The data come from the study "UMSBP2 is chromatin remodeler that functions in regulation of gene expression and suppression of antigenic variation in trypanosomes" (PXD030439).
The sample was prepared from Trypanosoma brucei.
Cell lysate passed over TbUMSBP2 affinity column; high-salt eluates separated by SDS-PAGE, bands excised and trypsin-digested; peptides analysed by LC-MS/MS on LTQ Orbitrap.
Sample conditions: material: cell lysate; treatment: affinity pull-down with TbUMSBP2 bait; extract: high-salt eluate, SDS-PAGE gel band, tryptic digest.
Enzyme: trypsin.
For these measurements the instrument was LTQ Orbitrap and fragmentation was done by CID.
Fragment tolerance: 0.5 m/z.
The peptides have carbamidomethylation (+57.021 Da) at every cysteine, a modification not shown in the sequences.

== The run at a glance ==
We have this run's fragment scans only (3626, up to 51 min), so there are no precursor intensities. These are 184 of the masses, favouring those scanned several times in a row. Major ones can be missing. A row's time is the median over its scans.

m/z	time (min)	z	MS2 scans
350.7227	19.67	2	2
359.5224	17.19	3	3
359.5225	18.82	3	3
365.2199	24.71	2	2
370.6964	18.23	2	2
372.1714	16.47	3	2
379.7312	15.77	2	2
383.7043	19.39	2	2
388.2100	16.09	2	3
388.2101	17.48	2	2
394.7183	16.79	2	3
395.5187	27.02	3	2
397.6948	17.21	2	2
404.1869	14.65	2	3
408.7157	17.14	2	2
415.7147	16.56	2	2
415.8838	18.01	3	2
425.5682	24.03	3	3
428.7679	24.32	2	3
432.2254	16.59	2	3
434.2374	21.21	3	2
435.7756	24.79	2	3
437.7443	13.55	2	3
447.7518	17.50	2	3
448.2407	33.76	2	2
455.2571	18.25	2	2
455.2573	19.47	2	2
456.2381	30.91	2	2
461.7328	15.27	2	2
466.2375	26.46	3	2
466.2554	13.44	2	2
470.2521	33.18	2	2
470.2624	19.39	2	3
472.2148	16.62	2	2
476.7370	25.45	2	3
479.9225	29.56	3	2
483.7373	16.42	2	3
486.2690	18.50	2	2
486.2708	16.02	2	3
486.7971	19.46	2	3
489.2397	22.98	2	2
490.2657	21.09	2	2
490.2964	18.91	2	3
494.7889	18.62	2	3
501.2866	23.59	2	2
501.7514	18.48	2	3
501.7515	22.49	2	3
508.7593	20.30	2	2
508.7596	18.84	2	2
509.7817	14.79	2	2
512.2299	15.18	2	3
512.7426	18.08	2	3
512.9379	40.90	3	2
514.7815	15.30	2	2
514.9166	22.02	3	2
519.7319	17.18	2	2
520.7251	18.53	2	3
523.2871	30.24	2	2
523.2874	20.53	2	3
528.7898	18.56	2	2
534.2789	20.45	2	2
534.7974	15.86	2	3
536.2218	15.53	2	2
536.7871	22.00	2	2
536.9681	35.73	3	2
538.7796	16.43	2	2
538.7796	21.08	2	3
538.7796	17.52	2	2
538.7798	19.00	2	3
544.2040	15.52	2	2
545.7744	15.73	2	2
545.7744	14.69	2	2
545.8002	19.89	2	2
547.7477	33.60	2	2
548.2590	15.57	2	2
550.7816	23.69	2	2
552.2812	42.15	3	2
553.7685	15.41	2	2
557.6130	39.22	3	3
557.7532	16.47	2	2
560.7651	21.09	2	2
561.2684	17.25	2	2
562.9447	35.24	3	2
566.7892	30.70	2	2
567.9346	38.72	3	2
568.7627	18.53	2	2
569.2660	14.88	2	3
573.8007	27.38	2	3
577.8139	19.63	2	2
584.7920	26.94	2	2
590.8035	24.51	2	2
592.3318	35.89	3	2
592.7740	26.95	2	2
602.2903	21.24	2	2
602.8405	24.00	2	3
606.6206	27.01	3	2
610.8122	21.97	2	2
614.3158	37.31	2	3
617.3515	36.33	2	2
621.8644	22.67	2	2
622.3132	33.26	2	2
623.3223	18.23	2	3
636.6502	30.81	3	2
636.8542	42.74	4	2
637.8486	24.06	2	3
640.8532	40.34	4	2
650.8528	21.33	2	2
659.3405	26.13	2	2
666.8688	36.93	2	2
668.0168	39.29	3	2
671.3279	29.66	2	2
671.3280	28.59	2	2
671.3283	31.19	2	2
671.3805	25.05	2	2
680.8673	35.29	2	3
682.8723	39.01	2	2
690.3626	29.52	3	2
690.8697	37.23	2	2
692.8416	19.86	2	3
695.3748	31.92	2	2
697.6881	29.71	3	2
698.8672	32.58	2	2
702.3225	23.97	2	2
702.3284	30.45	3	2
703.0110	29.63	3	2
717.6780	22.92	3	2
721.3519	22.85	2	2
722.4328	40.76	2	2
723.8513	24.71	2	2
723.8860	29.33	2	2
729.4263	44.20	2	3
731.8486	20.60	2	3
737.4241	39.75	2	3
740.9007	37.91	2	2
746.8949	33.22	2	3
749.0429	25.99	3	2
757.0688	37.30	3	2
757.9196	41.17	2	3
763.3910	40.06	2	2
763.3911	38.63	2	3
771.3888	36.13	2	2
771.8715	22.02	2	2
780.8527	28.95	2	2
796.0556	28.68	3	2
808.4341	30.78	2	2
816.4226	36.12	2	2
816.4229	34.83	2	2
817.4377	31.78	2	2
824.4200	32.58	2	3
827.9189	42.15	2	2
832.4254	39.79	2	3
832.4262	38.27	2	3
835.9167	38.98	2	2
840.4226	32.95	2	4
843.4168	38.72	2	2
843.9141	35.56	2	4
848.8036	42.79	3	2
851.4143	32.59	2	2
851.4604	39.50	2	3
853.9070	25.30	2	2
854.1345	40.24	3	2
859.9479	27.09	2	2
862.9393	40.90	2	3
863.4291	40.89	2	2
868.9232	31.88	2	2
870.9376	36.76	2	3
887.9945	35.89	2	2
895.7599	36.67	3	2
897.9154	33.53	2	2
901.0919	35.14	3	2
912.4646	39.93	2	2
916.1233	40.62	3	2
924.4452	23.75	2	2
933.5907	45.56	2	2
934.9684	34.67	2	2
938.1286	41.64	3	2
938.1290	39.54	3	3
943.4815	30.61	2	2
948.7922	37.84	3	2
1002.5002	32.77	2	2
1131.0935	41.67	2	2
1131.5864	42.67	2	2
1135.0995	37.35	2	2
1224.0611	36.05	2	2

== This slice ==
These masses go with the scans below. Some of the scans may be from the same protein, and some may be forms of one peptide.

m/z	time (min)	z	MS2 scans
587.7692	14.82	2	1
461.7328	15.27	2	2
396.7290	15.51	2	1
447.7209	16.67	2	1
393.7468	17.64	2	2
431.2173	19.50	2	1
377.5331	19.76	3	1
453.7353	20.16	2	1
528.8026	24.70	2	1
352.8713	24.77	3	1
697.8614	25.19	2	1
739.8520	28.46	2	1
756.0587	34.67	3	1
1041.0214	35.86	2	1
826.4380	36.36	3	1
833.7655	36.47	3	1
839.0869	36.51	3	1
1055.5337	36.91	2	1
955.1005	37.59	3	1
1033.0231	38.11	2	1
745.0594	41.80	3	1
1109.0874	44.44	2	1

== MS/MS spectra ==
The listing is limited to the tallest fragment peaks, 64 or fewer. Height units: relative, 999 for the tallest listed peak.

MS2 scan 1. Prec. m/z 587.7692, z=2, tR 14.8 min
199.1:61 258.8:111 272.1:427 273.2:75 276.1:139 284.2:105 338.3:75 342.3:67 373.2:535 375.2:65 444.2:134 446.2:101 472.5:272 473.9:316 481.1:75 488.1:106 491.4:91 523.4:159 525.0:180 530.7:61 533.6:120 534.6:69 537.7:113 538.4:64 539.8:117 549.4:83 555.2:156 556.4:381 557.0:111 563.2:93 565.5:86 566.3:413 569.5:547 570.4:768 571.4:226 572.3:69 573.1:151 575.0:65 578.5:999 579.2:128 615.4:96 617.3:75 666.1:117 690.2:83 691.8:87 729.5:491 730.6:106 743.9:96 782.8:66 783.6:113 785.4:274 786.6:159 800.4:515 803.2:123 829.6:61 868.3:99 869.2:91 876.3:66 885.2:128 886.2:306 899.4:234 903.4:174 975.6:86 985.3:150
Matches:
#1 DCVANGNATPR | very strong
Source protein: Alanine aminotransferase, putative (TB927.1.3950, Q4GYI2)
Fragment assignments: 272.1 = y2 | 276.1 = b2 | 373.2 = y3 | 375.2 = b3 | 444.2 = y4 | 446.2 = b4 | 578.5 = prec-H2O²⁺ | 615.4 = y6 | 617.3 = b6 | 729.5 = y7 | 730.6 = y7 isotope | 800.4 = y8 | 885.2 = b9-H2O | 899.4 = y9 | 903.4 = b9

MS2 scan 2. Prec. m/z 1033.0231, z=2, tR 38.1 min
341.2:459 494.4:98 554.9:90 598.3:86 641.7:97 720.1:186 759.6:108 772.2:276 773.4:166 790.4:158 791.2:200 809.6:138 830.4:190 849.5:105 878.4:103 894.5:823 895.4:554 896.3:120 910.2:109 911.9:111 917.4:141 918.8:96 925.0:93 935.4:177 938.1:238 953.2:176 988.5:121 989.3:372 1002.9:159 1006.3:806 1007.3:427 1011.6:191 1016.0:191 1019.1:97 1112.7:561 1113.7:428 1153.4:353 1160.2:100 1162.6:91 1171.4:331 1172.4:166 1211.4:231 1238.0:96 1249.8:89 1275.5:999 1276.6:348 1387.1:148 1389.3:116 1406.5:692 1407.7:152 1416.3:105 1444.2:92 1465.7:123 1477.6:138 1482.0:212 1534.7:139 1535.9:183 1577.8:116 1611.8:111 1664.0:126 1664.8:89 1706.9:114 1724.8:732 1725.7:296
Matches:
#1 SQSVEGAMYAFPTIELPPK | very strong
Source protein: Alanine aminotransferase, putative (TB927.1.3950, Q4GYI2)
Fragment assignments: 341.2 = y3 | 772.2 = b8-H2O | 790.4 = b8 | 894.5 = y8 | 895.4 = y8 isotope | 935.4 = b9-H2O | 953.2 = b9 | 989.3 = y18²⁺ | 1006.3 = b10-H2O | 1007.3 = b10-H2O isotope | 1112.7 = y10 | 1113.7 = y10 isotope | 1153.4 = b11-H2O | 1171.4 = b11 | 1172.4 = b11 isotope | 1275.5 = y11 | 1276.6 = y11 isotope | 1406.5 = y12 | 1407.7 = y12 isotope | 1465.7 = b14-NH3 | 1477.6 = y13 | 1534.7 = y14 | 1611.8 = b15 | 1664.0 = y15 | 1706.9 = b16-H2O | 1724.8 = b16 | 1725.7 = b16 isotope

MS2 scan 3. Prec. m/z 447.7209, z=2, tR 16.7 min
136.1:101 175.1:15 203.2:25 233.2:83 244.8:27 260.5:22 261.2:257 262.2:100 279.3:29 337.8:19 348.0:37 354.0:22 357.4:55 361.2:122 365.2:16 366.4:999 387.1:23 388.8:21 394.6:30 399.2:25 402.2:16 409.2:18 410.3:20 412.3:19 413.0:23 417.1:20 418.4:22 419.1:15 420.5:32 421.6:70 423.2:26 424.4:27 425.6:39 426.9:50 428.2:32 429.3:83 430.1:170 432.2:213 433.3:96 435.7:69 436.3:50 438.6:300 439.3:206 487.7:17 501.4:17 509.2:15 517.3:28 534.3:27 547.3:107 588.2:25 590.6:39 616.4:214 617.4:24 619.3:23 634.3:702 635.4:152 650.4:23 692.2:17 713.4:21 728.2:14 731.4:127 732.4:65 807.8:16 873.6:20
Matches:
#1 YPSDAVSR | very strong
Source protein: Alanine aminotransferase, putative (TB927.1.3950, Q4GYI2)
Fragment assignments: 175.1 = y1 | 233.2 = a2 | 261.2 = b2 | 262.2 = y2 | 361.2 = y3 | 366.4 = y7²⁺ | 432.2 = y4 | 438.6 = prec-H2O²⁺ | 534.3 = b5 | 547.3 = y5 | 616.4 = y6-H2O | 617.4 = y6-H2O isotope | 634.3 = y6 | 635.4 = y6 isotope | 713.4 = y7-H2O | 731.4 = y7 | 732.4 = y7 isotope

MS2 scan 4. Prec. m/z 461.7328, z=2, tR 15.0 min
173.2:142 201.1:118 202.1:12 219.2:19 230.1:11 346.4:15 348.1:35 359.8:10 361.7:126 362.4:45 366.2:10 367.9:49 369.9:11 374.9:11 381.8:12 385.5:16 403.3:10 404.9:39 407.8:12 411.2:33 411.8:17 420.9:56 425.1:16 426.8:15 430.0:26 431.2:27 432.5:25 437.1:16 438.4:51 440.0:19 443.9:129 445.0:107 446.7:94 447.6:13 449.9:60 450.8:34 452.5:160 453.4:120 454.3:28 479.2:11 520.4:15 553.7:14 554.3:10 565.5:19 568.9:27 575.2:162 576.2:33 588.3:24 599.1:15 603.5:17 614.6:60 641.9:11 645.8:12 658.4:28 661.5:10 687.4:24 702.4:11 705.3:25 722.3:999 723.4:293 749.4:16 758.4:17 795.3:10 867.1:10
Matches:
#1 TVM(+15.99)EEVAK | very strong
Source protein: Alanine aminotransferase, putative (TB927.1.3950, Q4GYI2)
Fragment assignments: 173.2 = a2 | 201.1 = b2 | 348.1 = b3 | 361.7 = y6²⁺ | 411.2 = y7²⁺ | 452.5 = prec-H2O²⁺ | 575.2 = y5 | 576.2 = y5 isotope | 588.3 = b5-H2O | 687.4 = b6-H2O | 722.3 = y6 | 723.4 = y6 isotope

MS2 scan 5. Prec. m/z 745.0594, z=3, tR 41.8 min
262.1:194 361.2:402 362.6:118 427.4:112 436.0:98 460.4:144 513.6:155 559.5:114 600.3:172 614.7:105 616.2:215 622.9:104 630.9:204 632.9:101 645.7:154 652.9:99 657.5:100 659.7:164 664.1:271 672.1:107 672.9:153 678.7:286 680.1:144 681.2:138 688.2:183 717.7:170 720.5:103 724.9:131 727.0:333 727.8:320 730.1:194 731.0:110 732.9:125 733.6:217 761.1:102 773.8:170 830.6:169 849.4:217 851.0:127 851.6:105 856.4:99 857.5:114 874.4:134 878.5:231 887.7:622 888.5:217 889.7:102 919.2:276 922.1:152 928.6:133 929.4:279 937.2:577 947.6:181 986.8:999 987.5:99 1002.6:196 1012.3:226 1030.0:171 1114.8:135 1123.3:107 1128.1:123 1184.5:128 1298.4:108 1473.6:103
Matches:
#1 QVM(+15.99)SLIDAPFLLEDNAVVSR | strong
Source protein: Alanine aminotransferase, putative (TB927.1.3950, Q4GYI2)
Fragment assignments: 262.1 = y2 | 361.2 = y3 | 460.4 = y4 | 664.1 = b12-H2O²⁺ | 672.9 = b12²⁺ | 688.2 = b6 | 773.8 = y14²⁺ | 856.4 = b8-H2O | 874.4 = b8 | 887.7 = b16²⁺ | 937.2 = b17²⁺ | 986.8 = b18²⁺ | 1002.6 = y9 | 1030.0 = b19²⁺ | 1473.6 = b13

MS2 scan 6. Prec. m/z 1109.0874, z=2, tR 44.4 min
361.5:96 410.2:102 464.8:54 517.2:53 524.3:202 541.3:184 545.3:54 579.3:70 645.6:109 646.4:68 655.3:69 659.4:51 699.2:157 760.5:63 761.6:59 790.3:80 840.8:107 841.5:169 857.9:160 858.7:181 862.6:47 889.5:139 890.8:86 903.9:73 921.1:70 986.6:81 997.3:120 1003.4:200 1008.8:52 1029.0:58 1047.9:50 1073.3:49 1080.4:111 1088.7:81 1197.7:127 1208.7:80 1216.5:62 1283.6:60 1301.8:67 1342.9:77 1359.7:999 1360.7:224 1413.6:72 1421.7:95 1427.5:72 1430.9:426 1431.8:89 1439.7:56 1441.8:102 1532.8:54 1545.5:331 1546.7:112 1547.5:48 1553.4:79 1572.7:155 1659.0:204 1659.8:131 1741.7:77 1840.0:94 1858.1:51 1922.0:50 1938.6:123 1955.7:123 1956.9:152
Matches:
#1 QVMSLIDAPFLLEDNAVVSR | strong
Source protein: Alanine aminotransferase, putative (TB927.1.3950, Q4GYI2)
Fragment assignments: 361.5 = y3 | 541.3 = b5-H2O | 645.6 = y6 | 655.3 = b6-NH3 | 760.5 = y7 | 841.5 = b8-NH3 | 858.7 = b8 | 889.5 = y8 | 921.1 = y17-H2O²⁺ | 986.6 = y18-H2O²⁺ | 1197.7 = b11-H2O | 1342.9 = y12-NH3 | 1359.7 = y12 | 1360.7 = y12 isotope | 1430.9 = y13 | 1431.8 = y13 isotope | 1439.7 = b13-H2O | 1545.5 = y14 | 1572.7 = b14 | 1659.0 = y15 | 1840.0 = b17-NH3

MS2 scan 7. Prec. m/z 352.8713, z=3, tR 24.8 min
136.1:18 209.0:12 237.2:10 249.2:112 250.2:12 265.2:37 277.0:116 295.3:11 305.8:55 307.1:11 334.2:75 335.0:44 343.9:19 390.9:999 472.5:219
Matches:
#1 LYLGHIGQR | very strong
Source protein: Alanine aminotransferase, putative (TB927.1.3950, Q4GYI2)
Fragment assignments: 249.2 = a2 | 277.0 = b2 | 305.8 = y5²⁺ | 334.2 = y6²⁺ | 390.9 = y7²⁺ | 472.5 = y8²⁺

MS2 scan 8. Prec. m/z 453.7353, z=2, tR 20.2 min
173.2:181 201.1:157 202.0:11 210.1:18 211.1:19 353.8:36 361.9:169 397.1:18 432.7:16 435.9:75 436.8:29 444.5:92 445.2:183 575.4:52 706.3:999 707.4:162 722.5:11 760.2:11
Against scan 4, the neutral mass is about 16.00 Da lighter. The peaks in common include scan 4's b2 and y5. Moved by the same mass, divided by the ion's charge: that scan's y6 to 706.3, y6²⁺ to 353.8.
Matches:
#1 TVMEEVAK | strong
Source protein: Alanine aminotransferase, putative (TB927.1.3950, Q4GYI2)
Fragment assignments: 173.2 = a2 | 201.1 = b2 | 353.8 = y6²⁺ | 444.5 = prec-H2O²⁺ | 575.4 = y5 | 706.3 = y6 | 707.4 = y6 isotope

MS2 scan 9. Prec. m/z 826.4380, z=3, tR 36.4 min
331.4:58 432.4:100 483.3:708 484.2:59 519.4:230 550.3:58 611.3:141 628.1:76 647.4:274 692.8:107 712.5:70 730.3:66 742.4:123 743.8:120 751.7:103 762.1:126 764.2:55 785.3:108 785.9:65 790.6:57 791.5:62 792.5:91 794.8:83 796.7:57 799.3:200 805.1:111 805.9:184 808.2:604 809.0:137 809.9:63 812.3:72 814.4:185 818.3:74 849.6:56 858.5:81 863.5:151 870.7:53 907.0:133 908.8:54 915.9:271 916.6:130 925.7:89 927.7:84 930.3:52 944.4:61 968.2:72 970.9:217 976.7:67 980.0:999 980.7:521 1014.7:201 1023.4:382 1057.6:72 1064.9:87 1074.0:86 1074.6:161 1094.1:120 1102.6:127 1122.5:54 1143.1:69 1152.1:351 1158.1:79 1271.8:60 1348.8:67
Matches:
#1 DAYVKPLQEASSIVLTDGASTGVR | very strong
Source protein: Alanine aminotransferase, putative (TB927.1.3950, Q4GYI2)
Fragment assignments: 331.4 = y3 | 432.4 = y4 or y9²⁺ | 519.4 = y5 | 647.4 = y7 | 751.7 = b14²⁺ | 808.2 = b15²⁺ | 849.6 = b16-H2O²⁺ | 858.5 = b16²⁺ | 863.5 = y9 | 907.0 = b17-H2O²⁺ | 915.9 = b17²⁺ | 976.7 = y10 | 980.0 = b19²⁺ | 1014.7 = b20-H2O²⁺ | 1023.4 = b20²⁺ | 1057.6 = y11-H2O | 1064.9 = y21²⁺ | 1074.0 = b21²⁺ | 1102.6 = b22²⁺ | 1143.1 = b23-H2O²⁺ | 1152.1 = b23²⁺ | 1271.8 = b12-H2O

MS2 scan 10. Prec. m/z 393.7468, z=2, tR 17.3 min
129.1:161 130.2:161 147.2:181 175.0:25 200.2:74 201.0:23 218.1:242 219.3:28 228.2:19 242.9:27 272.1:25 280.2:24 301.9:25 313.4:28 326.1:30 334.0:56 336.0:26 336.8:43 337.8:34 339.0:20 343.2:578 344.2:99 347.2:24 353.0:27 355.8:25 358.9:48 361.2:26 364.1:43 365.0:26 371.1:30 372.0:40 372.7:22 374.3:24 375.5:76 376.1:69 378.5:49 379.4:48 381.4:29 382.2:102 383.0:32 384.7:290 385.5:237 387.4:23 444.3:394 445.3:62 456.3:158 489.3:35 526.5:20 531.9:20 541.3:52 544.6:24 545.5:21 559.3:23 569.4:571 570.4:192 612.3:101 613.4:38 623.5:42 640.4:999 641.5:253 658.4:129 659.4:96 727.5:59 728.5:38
Matches:
#1 RADLLAK | very strong
Source protein: Alanine aminotransferase, putative (TB927.1.3950, Q4GYI2)
Fragment assignments: 129.1 = a1 or y1-H2O | 130.2 = y1-NH3 | 147.2 = y1 | 218.1 = y2 | 228.2 = b2 | 326.1 = b3-NH3 | 343.2 = b3 | 384.7 = prec-H2O²⁺ | 444.3 = y4 | 445.3 = y4 isotope | 456.3 = b4 | 559.3 = y5 | 569.4 = b5 | 570.4 = b5 isotope | 623.5 = b6-NH3 | 640.4 = b6 | 641.5 = b6 isotope

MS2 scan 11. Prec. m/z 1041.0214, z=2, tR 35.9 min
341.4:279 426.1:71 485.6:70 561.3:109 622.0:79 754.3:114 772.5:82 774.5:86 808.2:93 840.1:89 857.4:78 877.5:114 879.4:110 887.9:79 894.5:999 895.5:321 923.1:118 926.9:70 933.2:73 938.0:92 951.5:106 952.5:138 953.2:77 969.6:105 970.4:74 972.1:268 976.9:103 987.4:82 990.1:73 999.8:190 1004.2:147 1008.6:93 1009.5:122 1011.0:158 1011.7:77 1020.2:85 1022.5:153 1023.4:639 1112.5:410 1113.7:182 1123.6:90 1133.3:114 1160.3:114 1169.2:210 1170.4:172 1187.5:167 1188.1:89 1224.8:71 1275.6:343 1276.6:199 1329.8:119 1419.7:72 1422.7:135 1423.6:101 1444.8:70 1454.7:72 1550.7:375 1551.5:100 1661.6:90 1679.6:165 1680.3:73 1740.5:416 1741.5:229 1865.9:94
Compared with scan 2, this peptide measures about 16.00 Da heavier. Recurring here: scan 2's y3, y8, y10 and y11. Shifted by that mass: that scan's b11 to 1187.5, b16 to 1740.5, y12 to 1422.7, y14 to 1550.7, y15 to 1679.6.
Matches:
#1 SQSVEGAM(+15.99)YAFPTIELPPK | strong
Source protein: Alanine aminotransferase, putative (TB927.1.3950, Q4GYI2)
Fragment assignments: 341.4 = y3 | 877.5 = y8-NH3 | 894.5 = y8 | 895.5 = y8 isotope | 933.2 = y17²⁺ | 951.5 = b9-H2O | 952.5 = b9-NH3 | 1022.5 = b10-H2O | 1023.4 = b10-NH3 | 1112.5 = y10 | 1187.5 = b11 | 1275.6 = y11 | 1276.6 = y11 isotope | 1422.7 = y12 | 1423.6 = y12 isotope | 1550.7 = y14 | 1551.5 = y14 isotope | 1679.6 = y15 | 1740.5 = b16 | 1741.5 = b16 isotope | 1865.9 = y17

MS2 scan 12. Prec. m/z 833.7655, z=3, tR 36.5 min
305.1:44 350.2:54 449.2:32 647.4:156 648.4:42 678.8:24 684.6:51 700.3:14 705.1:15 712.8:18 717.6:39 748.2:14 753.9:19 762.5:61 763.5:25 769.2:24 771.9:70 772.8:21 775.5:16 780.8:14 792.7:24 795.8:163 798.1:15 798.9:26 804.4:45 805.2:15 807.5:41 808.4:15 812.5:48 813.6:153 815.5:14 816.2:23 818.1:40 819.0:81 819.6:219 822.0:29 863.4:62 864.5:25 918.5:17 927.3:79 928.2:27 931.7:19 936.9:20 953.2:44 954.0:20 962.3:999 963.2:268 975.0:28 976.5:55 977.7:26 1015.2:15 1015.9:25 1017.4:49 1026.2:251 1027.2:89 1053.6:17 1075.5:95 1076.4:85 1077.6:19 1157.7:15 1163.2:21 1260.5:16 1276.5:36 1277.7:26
Matches:
#1 DAYVKPLQEASSIVLTDGASTGVR plus a sodium ion in place of a proton (+21.982 Da), site not determined | weak
Source protein: Alanine aminotransferase, putative (TB927.1.3950, Q4GYI2), if the peptide is right
Fragment assignments: 350.2 = b3 | 449.2 = b4 | 647.4 = y7 | 648.4 = y7 isotope | 795.8 = y23³⁺ | 819.0 = b15²⁺ | 863.4 = y9 | 864.5 = y9 isotope | 962.3 = y19²⁺ | 976.5 = y10 | 977.7 = y10 isotope | 1026.2 = y20²⁺ | 1075.5 = y11 | 1163.2 = b23²⁺

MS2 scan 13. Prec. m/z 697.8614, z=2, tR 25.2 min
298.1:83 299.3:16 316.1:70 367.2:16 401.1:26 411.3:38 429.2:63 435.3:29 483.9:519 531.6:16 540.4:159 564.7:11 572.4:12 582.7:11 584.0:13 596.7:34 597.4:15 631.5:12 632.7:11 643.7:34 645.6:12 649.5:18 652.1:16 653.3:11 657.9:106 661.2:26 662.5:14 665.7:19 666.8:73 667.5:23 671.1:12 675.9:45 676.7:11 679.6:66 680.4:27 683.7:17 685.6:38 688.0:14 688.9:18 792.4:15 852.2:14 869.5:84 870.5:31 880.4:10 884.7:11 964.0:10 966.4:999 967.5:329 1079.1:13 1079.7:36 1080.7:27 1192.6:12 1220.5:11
Matches:
#1 TTILPPEAHMER | very strong
Source protein: Alanine aminotransferase, putative (TB927.1.3950, Q4GYI2)
Fragment assignments: 298.1 = b3-H2O | 316.1 = b3 | 411.3 = b4-H2O | 429.2 = b4 | 435.3 = y3 | 483.9 = y8²⁺ | 540.4 = y9²⁺ | 596.7 = y10²⁺ | 869.5 = y7 | 870.5 = y7 isotope | 966.4 = y8 | 967.5 = y8 isotope | 1079.7 = y9 | 1080.7 = y9 isotope

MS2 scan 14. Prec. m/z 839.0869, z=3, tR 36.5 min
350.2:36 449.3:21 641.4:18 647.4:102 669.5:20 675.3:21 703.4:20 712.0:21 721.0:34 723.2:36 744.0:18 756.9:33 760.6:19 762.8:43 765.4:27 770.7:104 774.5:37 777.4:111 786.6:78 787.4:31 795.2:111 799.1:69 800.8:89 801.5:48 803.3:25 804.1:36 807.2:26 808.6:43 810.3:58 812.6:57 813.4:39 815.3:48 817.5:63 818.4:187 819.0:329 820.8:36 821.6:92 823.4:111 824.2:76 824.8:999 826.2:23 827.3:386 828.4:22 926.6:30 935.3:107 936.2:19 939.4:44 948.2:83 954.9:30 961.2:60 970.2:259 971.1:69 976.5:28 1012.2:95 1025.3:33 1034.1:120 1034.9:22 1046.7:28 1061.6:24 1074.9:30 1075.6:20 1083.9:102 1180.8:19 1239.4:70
Matches:
#1 DAYVKPLQEASSIVLTDGASTGVR, carrying a calcium ion in place of two protons (+37.947 Da) at an undetermined site | weak
Source protein: Alanine aminotransferase, putative (TB927.1.3950, Q4GYI2), if the peptide is right
Fragment assignments: 350.2 = b3 | 449.3 = b4 | 647.4 = y7 | 721.0 = b13²⁺ | 770.7 = b14²⁺ | 777.4 = y22³⁺ | 800.8 = y16²⁺ or y23³⁺ | 818.4 = b15-NH3²⁺ or b15-H2O²⁺ | 827.3 = b15²⁺ | 935.3 = b17²⁺ | 970.2 = y19²⁺ | 976.5 = y10 | 1075.6 = y11 | 1083.9 = y21²⁺ or b21-H2O²⁺

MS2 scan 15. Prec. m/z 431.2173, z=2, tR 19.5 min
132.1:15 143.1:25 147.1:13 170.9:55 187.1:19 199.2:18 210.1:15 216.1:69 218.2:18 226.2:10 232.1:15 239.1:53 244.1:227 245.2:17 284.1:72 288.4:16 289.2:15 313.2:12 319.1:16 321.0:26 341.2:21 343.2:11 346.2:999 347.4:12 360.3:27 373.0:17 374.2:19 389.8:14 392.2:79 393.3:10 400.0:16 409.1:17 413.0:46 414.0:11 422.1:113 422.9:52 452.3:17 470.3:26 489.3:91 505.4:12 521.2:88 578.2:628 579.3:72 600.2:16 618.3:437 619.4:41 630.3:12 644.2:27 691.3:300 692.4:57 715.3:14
Matches:
#1 GIIGECGR | very strong
Source protein: Alanine aminotransferase, putative (TB927.1.3950, Q4GYI2)
Fragment assignments: 143.1 = a2 | 284.1 = b3 | 341.2 = b4 | 346.2 = y6²⁺ | 392.2 = y3 | 393.3 = y3 isotope | 422.1 = prec-H2O²⁺ | 470.3 = b5 | 521.2 = y4 | 578.2 = y5 | 579.3 = y5 isotope | 691.3 = y6 | 692.4 = y6 isotope

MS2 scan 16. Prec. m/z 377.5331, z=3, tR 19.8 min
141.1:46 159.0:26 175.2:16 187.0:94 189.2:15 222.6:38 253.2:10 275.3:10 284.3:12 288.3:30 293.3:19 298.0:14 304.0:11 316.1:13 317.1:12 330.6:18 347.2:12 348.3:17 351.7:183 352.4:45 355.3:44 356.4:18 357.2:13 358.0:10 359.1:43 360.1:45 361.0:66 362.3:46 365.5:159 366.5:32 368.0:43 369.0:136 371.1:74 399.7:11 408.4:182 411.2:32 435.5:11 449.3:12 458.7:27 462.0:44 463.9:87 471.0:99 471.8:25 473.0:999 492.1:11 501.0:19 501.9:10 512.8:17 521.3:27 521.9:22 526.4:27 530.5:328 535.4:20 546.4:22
Matches:
#1 ADEIREEIR | very strong
Source protein: Alanine aminotransferase, putative (TB927.1.3950, Q4GYI2)
Fragment assignments: 159.0 = a2 | 187.0 = b2 | 351.7 = y5²⁺ | 408.4 = y6²⁺ | 463.9 = y7-H2O²⁺ | 473.0 = y7²⁺ | 530.5 = y8²⁺ | 546.4 = y4

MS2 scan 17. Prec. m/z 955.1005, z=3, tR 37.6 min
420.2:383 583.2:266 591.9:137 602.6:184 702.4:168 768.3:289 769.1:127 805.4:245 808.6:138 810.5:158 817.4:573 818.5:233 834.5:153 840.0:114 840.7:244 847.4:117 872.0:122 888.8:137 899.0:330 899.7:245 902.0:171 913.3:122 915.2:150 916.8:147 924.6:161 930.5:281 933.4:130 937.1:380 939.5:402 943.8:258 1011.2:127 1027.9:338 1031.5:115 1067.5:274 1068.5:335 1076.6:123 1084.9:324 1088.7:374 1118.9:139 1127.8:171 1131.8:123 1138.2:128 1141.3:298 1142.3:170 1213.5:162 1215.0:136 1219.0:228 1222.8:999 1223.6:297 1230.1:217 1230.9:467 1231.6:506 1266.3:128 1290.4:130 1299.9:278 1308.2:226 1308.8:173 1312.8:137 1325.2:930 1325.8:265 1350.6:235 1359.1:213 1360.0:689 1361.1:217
Matches:
#1 FCCDHGVVLMADEVYQENIYTATK | very strong
Source protein: Alanine aminotransferase, putative (TB927.1.3950, Q4GYI2)
Fragment assignments: 420.2 = y4 | 583.2 = b4 or y5 | 768.3 = b13²⁺ | 808.6 = b14-H2O²⁺ | 810.5 = y7 | 817.4 = b14²⁺ | 888.8 = y15²⁺ | 899.0 = b15²⁺ | 939.5 = y8 | 1027.9 = b17²⁺ | 1067.5 = y9 | 1084.9 = b18²⁺ | 1088.7 = b9 | 1141.3 = y20²⁺ or b19²⁺ | 1213.5 = y10-NH3 or b20-H2O²⁺ | 1222.8 = b20²⁺ | 1230.9 = y10 | 1290.4 = b11 | 1308.8 = b22²⁺ | 1359.1 = b23²⁺ or y23²⁺

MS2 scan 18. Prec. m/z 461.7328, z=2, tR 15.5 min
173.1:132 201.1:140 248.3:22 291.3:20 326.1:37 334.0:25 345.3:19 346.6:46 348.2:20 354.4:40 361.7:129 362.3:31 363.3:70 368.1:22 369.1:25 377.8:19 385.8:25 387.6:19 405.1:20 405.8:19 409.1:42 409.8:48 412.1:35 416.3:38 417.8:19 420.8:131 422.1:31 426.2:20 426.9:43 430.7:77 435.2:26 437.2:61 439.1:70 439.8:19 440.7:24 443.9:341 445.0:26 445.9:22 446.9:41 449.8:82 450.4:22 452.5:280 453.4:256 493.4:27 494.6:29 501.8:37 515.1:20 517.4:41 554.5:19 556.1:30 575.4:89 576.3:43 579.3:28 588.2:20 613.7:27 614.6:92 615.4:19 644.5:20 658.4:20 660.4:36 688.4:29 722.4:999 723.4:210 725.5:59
The same precursor as scan 4. The peaks in common include scan 4's b2, y5, y6 and y6²⁺.
Matches:
#1 TVM(+15.99)EEVAK | moderate
Source protein: Alanine aminotransferase, putative (TB927.1.3950, Q4GYI2), if the peptide is right
Fragment assignments: 173.1 = a2 | 201.1 = b2 | 361.7 = y6²⁺ | 575.4 = y5 | 576.3 = y5 isotope | 722.4 = y6 | 723.4 = y6 isotope

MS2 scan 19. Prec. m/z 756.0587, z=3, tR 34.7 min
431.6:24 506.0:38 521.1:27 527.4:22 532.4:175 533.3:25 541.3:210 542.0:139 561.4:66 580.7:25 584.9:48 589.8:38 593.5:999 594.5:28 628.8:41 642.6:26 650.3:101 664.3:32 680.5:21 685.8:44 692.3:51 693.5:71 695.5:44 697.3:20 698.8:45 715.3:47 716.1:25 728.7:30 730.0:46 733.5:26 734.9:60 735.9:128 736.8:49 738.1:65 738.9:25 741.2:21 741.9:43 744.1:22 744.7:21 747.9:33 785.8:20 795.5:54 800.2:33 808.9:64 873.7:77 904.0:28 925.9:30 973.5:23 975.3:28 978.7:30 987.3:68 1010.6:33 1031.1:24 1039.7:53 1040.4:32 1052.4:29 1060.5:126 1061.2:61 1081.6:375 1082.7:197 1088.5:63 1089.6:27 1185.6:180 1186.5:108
Matches:
#1 RGGYFTLTNAPPELVEQVM(+15.99)K | very strong
Source protein: Alanine aminotransferase, putative (TB927.1.3950, Q4GYI2)
Fragment assignments: 532.4 = b10-H2O²⁺ | 541.3 = b10²⁺ | 589.8 = b11²⁺ | 593.5 = y10²⁺ | 628.8 = y11²⁺ | 650.3 = y5 | 664.3 = b6-H2O | 795.5 = b7 | 808.9 = b15²⁺ | 973.5 = y8-H2O | 1010.6 = b9 | 1060.5 = b19²⁺ | 1081.6 = b10 | 1082.7 = b10 isotope | 1088.5 = y9 | 1089.6 = y9 isotope | 1185.6 = y10 | 1186.5 = y10 isotope

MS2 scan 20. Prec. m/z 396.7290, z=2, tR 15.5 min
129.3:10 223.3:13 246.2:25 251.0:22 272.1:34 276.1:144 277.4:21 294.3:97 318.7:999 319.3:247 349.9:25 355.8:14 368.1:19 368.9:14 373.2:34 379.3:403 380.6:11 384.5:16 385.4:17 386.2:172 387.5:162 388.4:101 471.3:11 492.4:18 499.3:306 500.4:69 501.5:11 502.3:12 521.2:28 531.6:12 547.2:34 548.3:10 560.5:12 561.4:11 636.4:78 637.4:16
Matches:
#1 GVHINPR | very strong
Source protein: Alanine aminotransferase, putative (TB927.1.3950, Q4GYI2)
Fragment assignments: 272.1 = y2 | 276.1 = b3-H2O | 294.3 = b3 | 318.7 = y5²⁺ | 386.2 = y3 | 387.5 = prec-H2O²⁺ | 499.3 = y4 | 500.4 = y4 isotope | 521.2 = b5 | 636.4 = y5 | 637.4 = y5 isotope

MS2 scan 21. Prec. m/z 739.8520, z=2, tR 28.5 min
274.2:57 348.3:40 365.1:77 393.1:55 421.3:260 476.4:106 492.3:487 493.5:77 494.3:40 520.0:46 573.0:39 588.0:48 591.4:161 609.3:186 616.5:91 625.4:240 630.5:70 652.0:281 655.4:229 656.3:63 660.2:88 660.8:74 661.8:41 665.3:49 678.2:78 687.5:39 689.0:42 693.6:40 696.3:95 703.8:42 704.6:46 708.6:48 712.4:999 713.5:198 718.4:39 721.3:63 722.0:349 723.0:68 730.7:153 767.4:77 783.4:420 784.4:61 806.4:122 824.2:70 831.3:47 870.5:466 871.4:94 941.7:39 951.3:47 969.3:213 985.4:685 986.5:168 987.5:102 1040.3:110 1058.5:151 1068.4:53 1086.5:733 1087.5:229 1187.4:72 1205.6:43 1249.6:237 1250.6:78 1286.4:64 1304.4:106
Matches:
#1 TGAYTDSAGYAFVR | very strong
Source protein: Alanine aminotransferase, putative (TB927.1.3950, Q4GYI2)
Fragment assignments: 274.2 = y2 | 365.1 = a4 | 393.1 = b4 | 421.3 = y3 | 476.4 = b5-H2O | 492.3 = y4 | 493.5 = y4 isotope | 591.4 = b6-H2O | 609.3 = b6 | 616.5 = y11-H2O²⁺ | 625.4 = y11²⁺ | 652.0 = y12-H2O²⁺ | 655.4 = y5 | 656.3 = y5 isotope | 660.8 = y12²⁺ | 678.2 = b7-H2O | 696.3 = b7 | 712.4 = y6 | 713.5 = y6 isotope | 730.7 = prec-H2O²⁺ | 767.4 = b8 | 783.4 = y7 | 784.4 = y7 isotope | 806.4 = b9-H2O | 824.2 = b9 | 870.5 = y8 | 871.4 = y8 isotope | 969.3 = b10-H2O | 985.4 = y9 | 986.5 = y9 isotope | 1058.5 = b11 | 1068.4 = y10-H2O | 1086.5 = y10 | 1087.5 = y10 isotope | 1205.6 = b12 | 1249.6 = y11 | 1250.6 = y11 isotope

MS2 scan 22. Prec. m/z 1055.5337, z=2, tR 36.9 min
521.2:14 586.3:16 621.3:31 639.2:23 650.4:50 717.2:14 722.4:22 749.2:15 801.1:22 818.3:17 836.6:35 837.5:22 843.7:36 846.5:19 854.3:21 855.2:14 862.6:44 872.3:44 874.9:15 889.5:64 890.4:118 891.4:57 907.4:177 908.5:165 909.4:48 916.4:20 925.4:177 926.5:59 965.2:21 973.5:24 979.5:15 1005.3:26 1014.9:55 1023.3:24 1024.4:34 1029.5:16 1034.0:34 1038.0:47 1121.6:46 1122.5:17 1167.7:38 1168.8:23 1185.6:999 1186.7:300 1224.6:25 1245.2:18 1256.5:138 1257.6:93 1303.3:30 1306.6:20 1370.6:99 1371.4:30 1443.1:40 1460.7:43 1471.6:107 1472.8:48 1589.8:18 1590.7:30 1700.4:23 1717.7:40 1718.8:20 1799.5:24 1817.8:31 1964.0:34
Compared with scan 19, the neutral mass is about 156.10 Da lighter. Recurring here: that scan's y5 and y10. Shifted by that mass: scan 19's b7 to 639.2 (b6 here), b9 to 854.3 (b8 here), b10 to 925.4 (b9 here).
Matches:
#1 GGYFTLTNAPPELVEQVM(+15.99)K | very strong
Source protein: Alanine aminotransferase, putative (TB927.1.3950, Q4GYI2)
Fragment assignments: 521.2 = y4 | 621.3 = b6-H2O | 639.2 = b6 | 650.4 = y5 | 722.4 = b7-H2O | 843.7 = y15²⁺ | 854.3 = b8 | 855.2 = b8 isotope | 862.6 = y7 | 907.4 = b9-H2O | 925.4 = b9 | 926.5 = b9 isotope | 973.5 = y8-H2O | 1167.7 = y10-H2O | 1168.8 = y10-H2O isotope | 1185.6 = y10 | 1186.7 = y10 isotope | 1256.5 = y11 | 1257.6 = y11 isotope | 1370.6 = y12 | 1460.7 = b14 | 1471.6 = y13 | 1589.8 = b15 | 1717.7 = b16 | 1718.8 = b16 isotope | 1964.0 = b18

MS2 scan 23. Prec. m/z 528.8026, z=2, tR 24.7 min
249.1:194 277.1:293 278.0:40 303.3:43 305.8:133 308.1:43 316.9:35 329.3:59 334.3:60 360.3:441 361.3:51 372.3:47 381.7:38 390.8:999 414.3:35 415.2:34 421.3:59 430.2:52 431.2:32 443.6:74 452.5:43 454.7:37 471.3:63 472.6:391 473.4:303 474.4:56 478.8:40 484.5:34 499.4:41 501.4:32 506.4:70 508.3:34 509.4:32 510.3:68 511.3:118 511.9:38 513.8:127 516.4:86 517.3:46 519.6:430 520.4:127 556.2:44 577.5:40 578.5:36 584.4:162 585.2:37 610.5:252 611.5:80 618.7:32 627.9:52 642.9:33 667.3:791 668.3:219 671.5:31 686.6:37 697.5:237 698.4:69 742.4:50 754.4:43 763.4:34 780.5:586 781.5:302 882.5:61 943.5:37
The same neutral mass as scan 7, in a different charge state and at about the same time. Recurring here: that scan's b2, y5²⁺, y7²⁺ and y8²⁺.
Matches:
#1 LYLGHIGQR | very strong
Source protein: Alanine aminotransferase, putative (TB927.1.3950, Q4GYI2)
Fragment assignments: 249.1 = a2 | 277.1 = b2 | 303.3 = y2 | 305.8 = y5²⁺ | 360.3 = y3 | 361.3 = y3 isotope | 372.3 = b3-H2O | 390.8 = y7²⁺ | 472.6 = y8²⁺ | 473.4 = y4 | 474.4 = y4 isotope | 519.6 = prec-H2O²⁺ | 584.4 = b5 | 585.2 = b5 isotope | 610.5 = y5 | 611.5 = y5 isotope | 667.3 = y6 | 668.3 = y6 isotope | 697.5 = b6 | 698.4 = b6 isotope | 754.4 = b7 | 780.5 = y7 | 781.5 = y7 isotope | 882.5 = b8 | 943.5 = y8

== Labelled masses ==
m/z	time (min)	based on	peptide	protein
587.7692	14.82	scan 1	DCVANGNATPR	Alanine aminotransferase, putative (Q4GYI2)
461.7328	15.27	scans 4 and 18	TVM(+15.99)EEVAK	Alanine aminotransferase, putative (Q4GYI2)
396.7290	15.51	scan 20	GVHINPR	Alanine aminotransferase, putative (Q4GYI2)
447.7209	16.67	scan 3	YPSDAVSR	Alanine aminotransferase, putative (Q4GYI2)
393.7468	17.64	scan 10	RADLLAK	Alanine aminotransferase, putative (Q4GYI2)
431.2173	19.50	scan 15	GIIGECGR	Alanine aminotransferase, putative (Q4GYI2)
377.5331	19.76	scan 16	ADEIREEIR	Alanine aminotransferase, putative (Q4GYI2)
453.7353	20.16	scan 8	TVMEEVAK	Alanine aminotransferase, putative (Q4GYI2)
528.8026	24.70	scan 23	LYLGHIGQR	Alanine aminotransferase, putative (Q4GYI2)
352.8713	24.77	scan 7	LYLGHIGQR	Alanine aminotransferase, putative (Q4GYI2)
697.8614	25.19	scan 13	TTILPPEAHMER	Alanine aminotransferase, putative (Q4GYI2)
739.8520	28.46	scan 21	TGAYTDSAGYAFVR	Alanine aminotransferase, putative (Q4GYI2)
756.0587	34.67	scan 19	RGGYFTLTNAPPELVEQVM(+15.99)K	Alanine aminotransferase, putative (Q4GYI2)
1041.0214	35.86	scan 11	SQSVEGAM(+15.99)YAFPTIELPPK	Alanine aminotransferase, putative (Q4GYI2)
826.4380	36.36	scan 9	DAYVKPLQEASSIVLTDGASTGVR	Alanine aminotransferase, putative (Q4GYI2)
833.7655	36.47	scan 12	DAYVKPLQEASSIVLTDGASTGVR with a sodium ion in place of a proton (+21.982 Da); the site is not settled (only a guess)	Alanine aminotransferase, putative (Q4GYI2), if the peptide is right
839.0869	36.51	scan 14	DAYVKPLQEASSIVLTDGASTGVR and a calcium ion in place of two protons (+37.947 Da), position not fixed by the fragments (only a guess)	Alanine aminotransferase, putative (Q4GYI2), if the peptide is right
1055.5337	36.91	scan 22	GGYFTLTNAPPELVEQVM(+15.99)K	Alanine aminotransferase, putative (Q4GYI2)
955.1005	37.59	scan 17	FCCDHGVVLMADEVYQENIYTATK	Alanine aminotransferase, putative (Q4GYI2)
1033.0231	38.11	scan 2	SQSVEGAMYAFPTIELPPK	Alanine aminotransferase, putative (Q4GYI2)
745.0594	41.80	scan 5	QVM(+15.99)SLIDAPFLLEDNAVVSR	Alanine aminotransferase, putative (Q4GYI2)
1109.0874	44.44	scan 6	QVMSLIDAPFLLEDNAVVSR	Alanine aminotransferase, putative (Q4GYI2)

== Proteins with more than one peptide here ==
- Scans 1, 2, 3, 4, 5, 6, 7, 8, 9, 10, 11, 13, 15, 16, 17, 19, 20, 21, 22 and 23: 16 peptides of Alanine aminotransferase, putative (TB927.1.3950, Q4GYI2). These scans cover residues 83-89, 105-113, 147-174, 177-199, 210-233, 292-302, 320-351, 382-409, 456-462, 472-490 and 541-552 of its 569 residues. Scans 12, 14 and 18 may belong here too.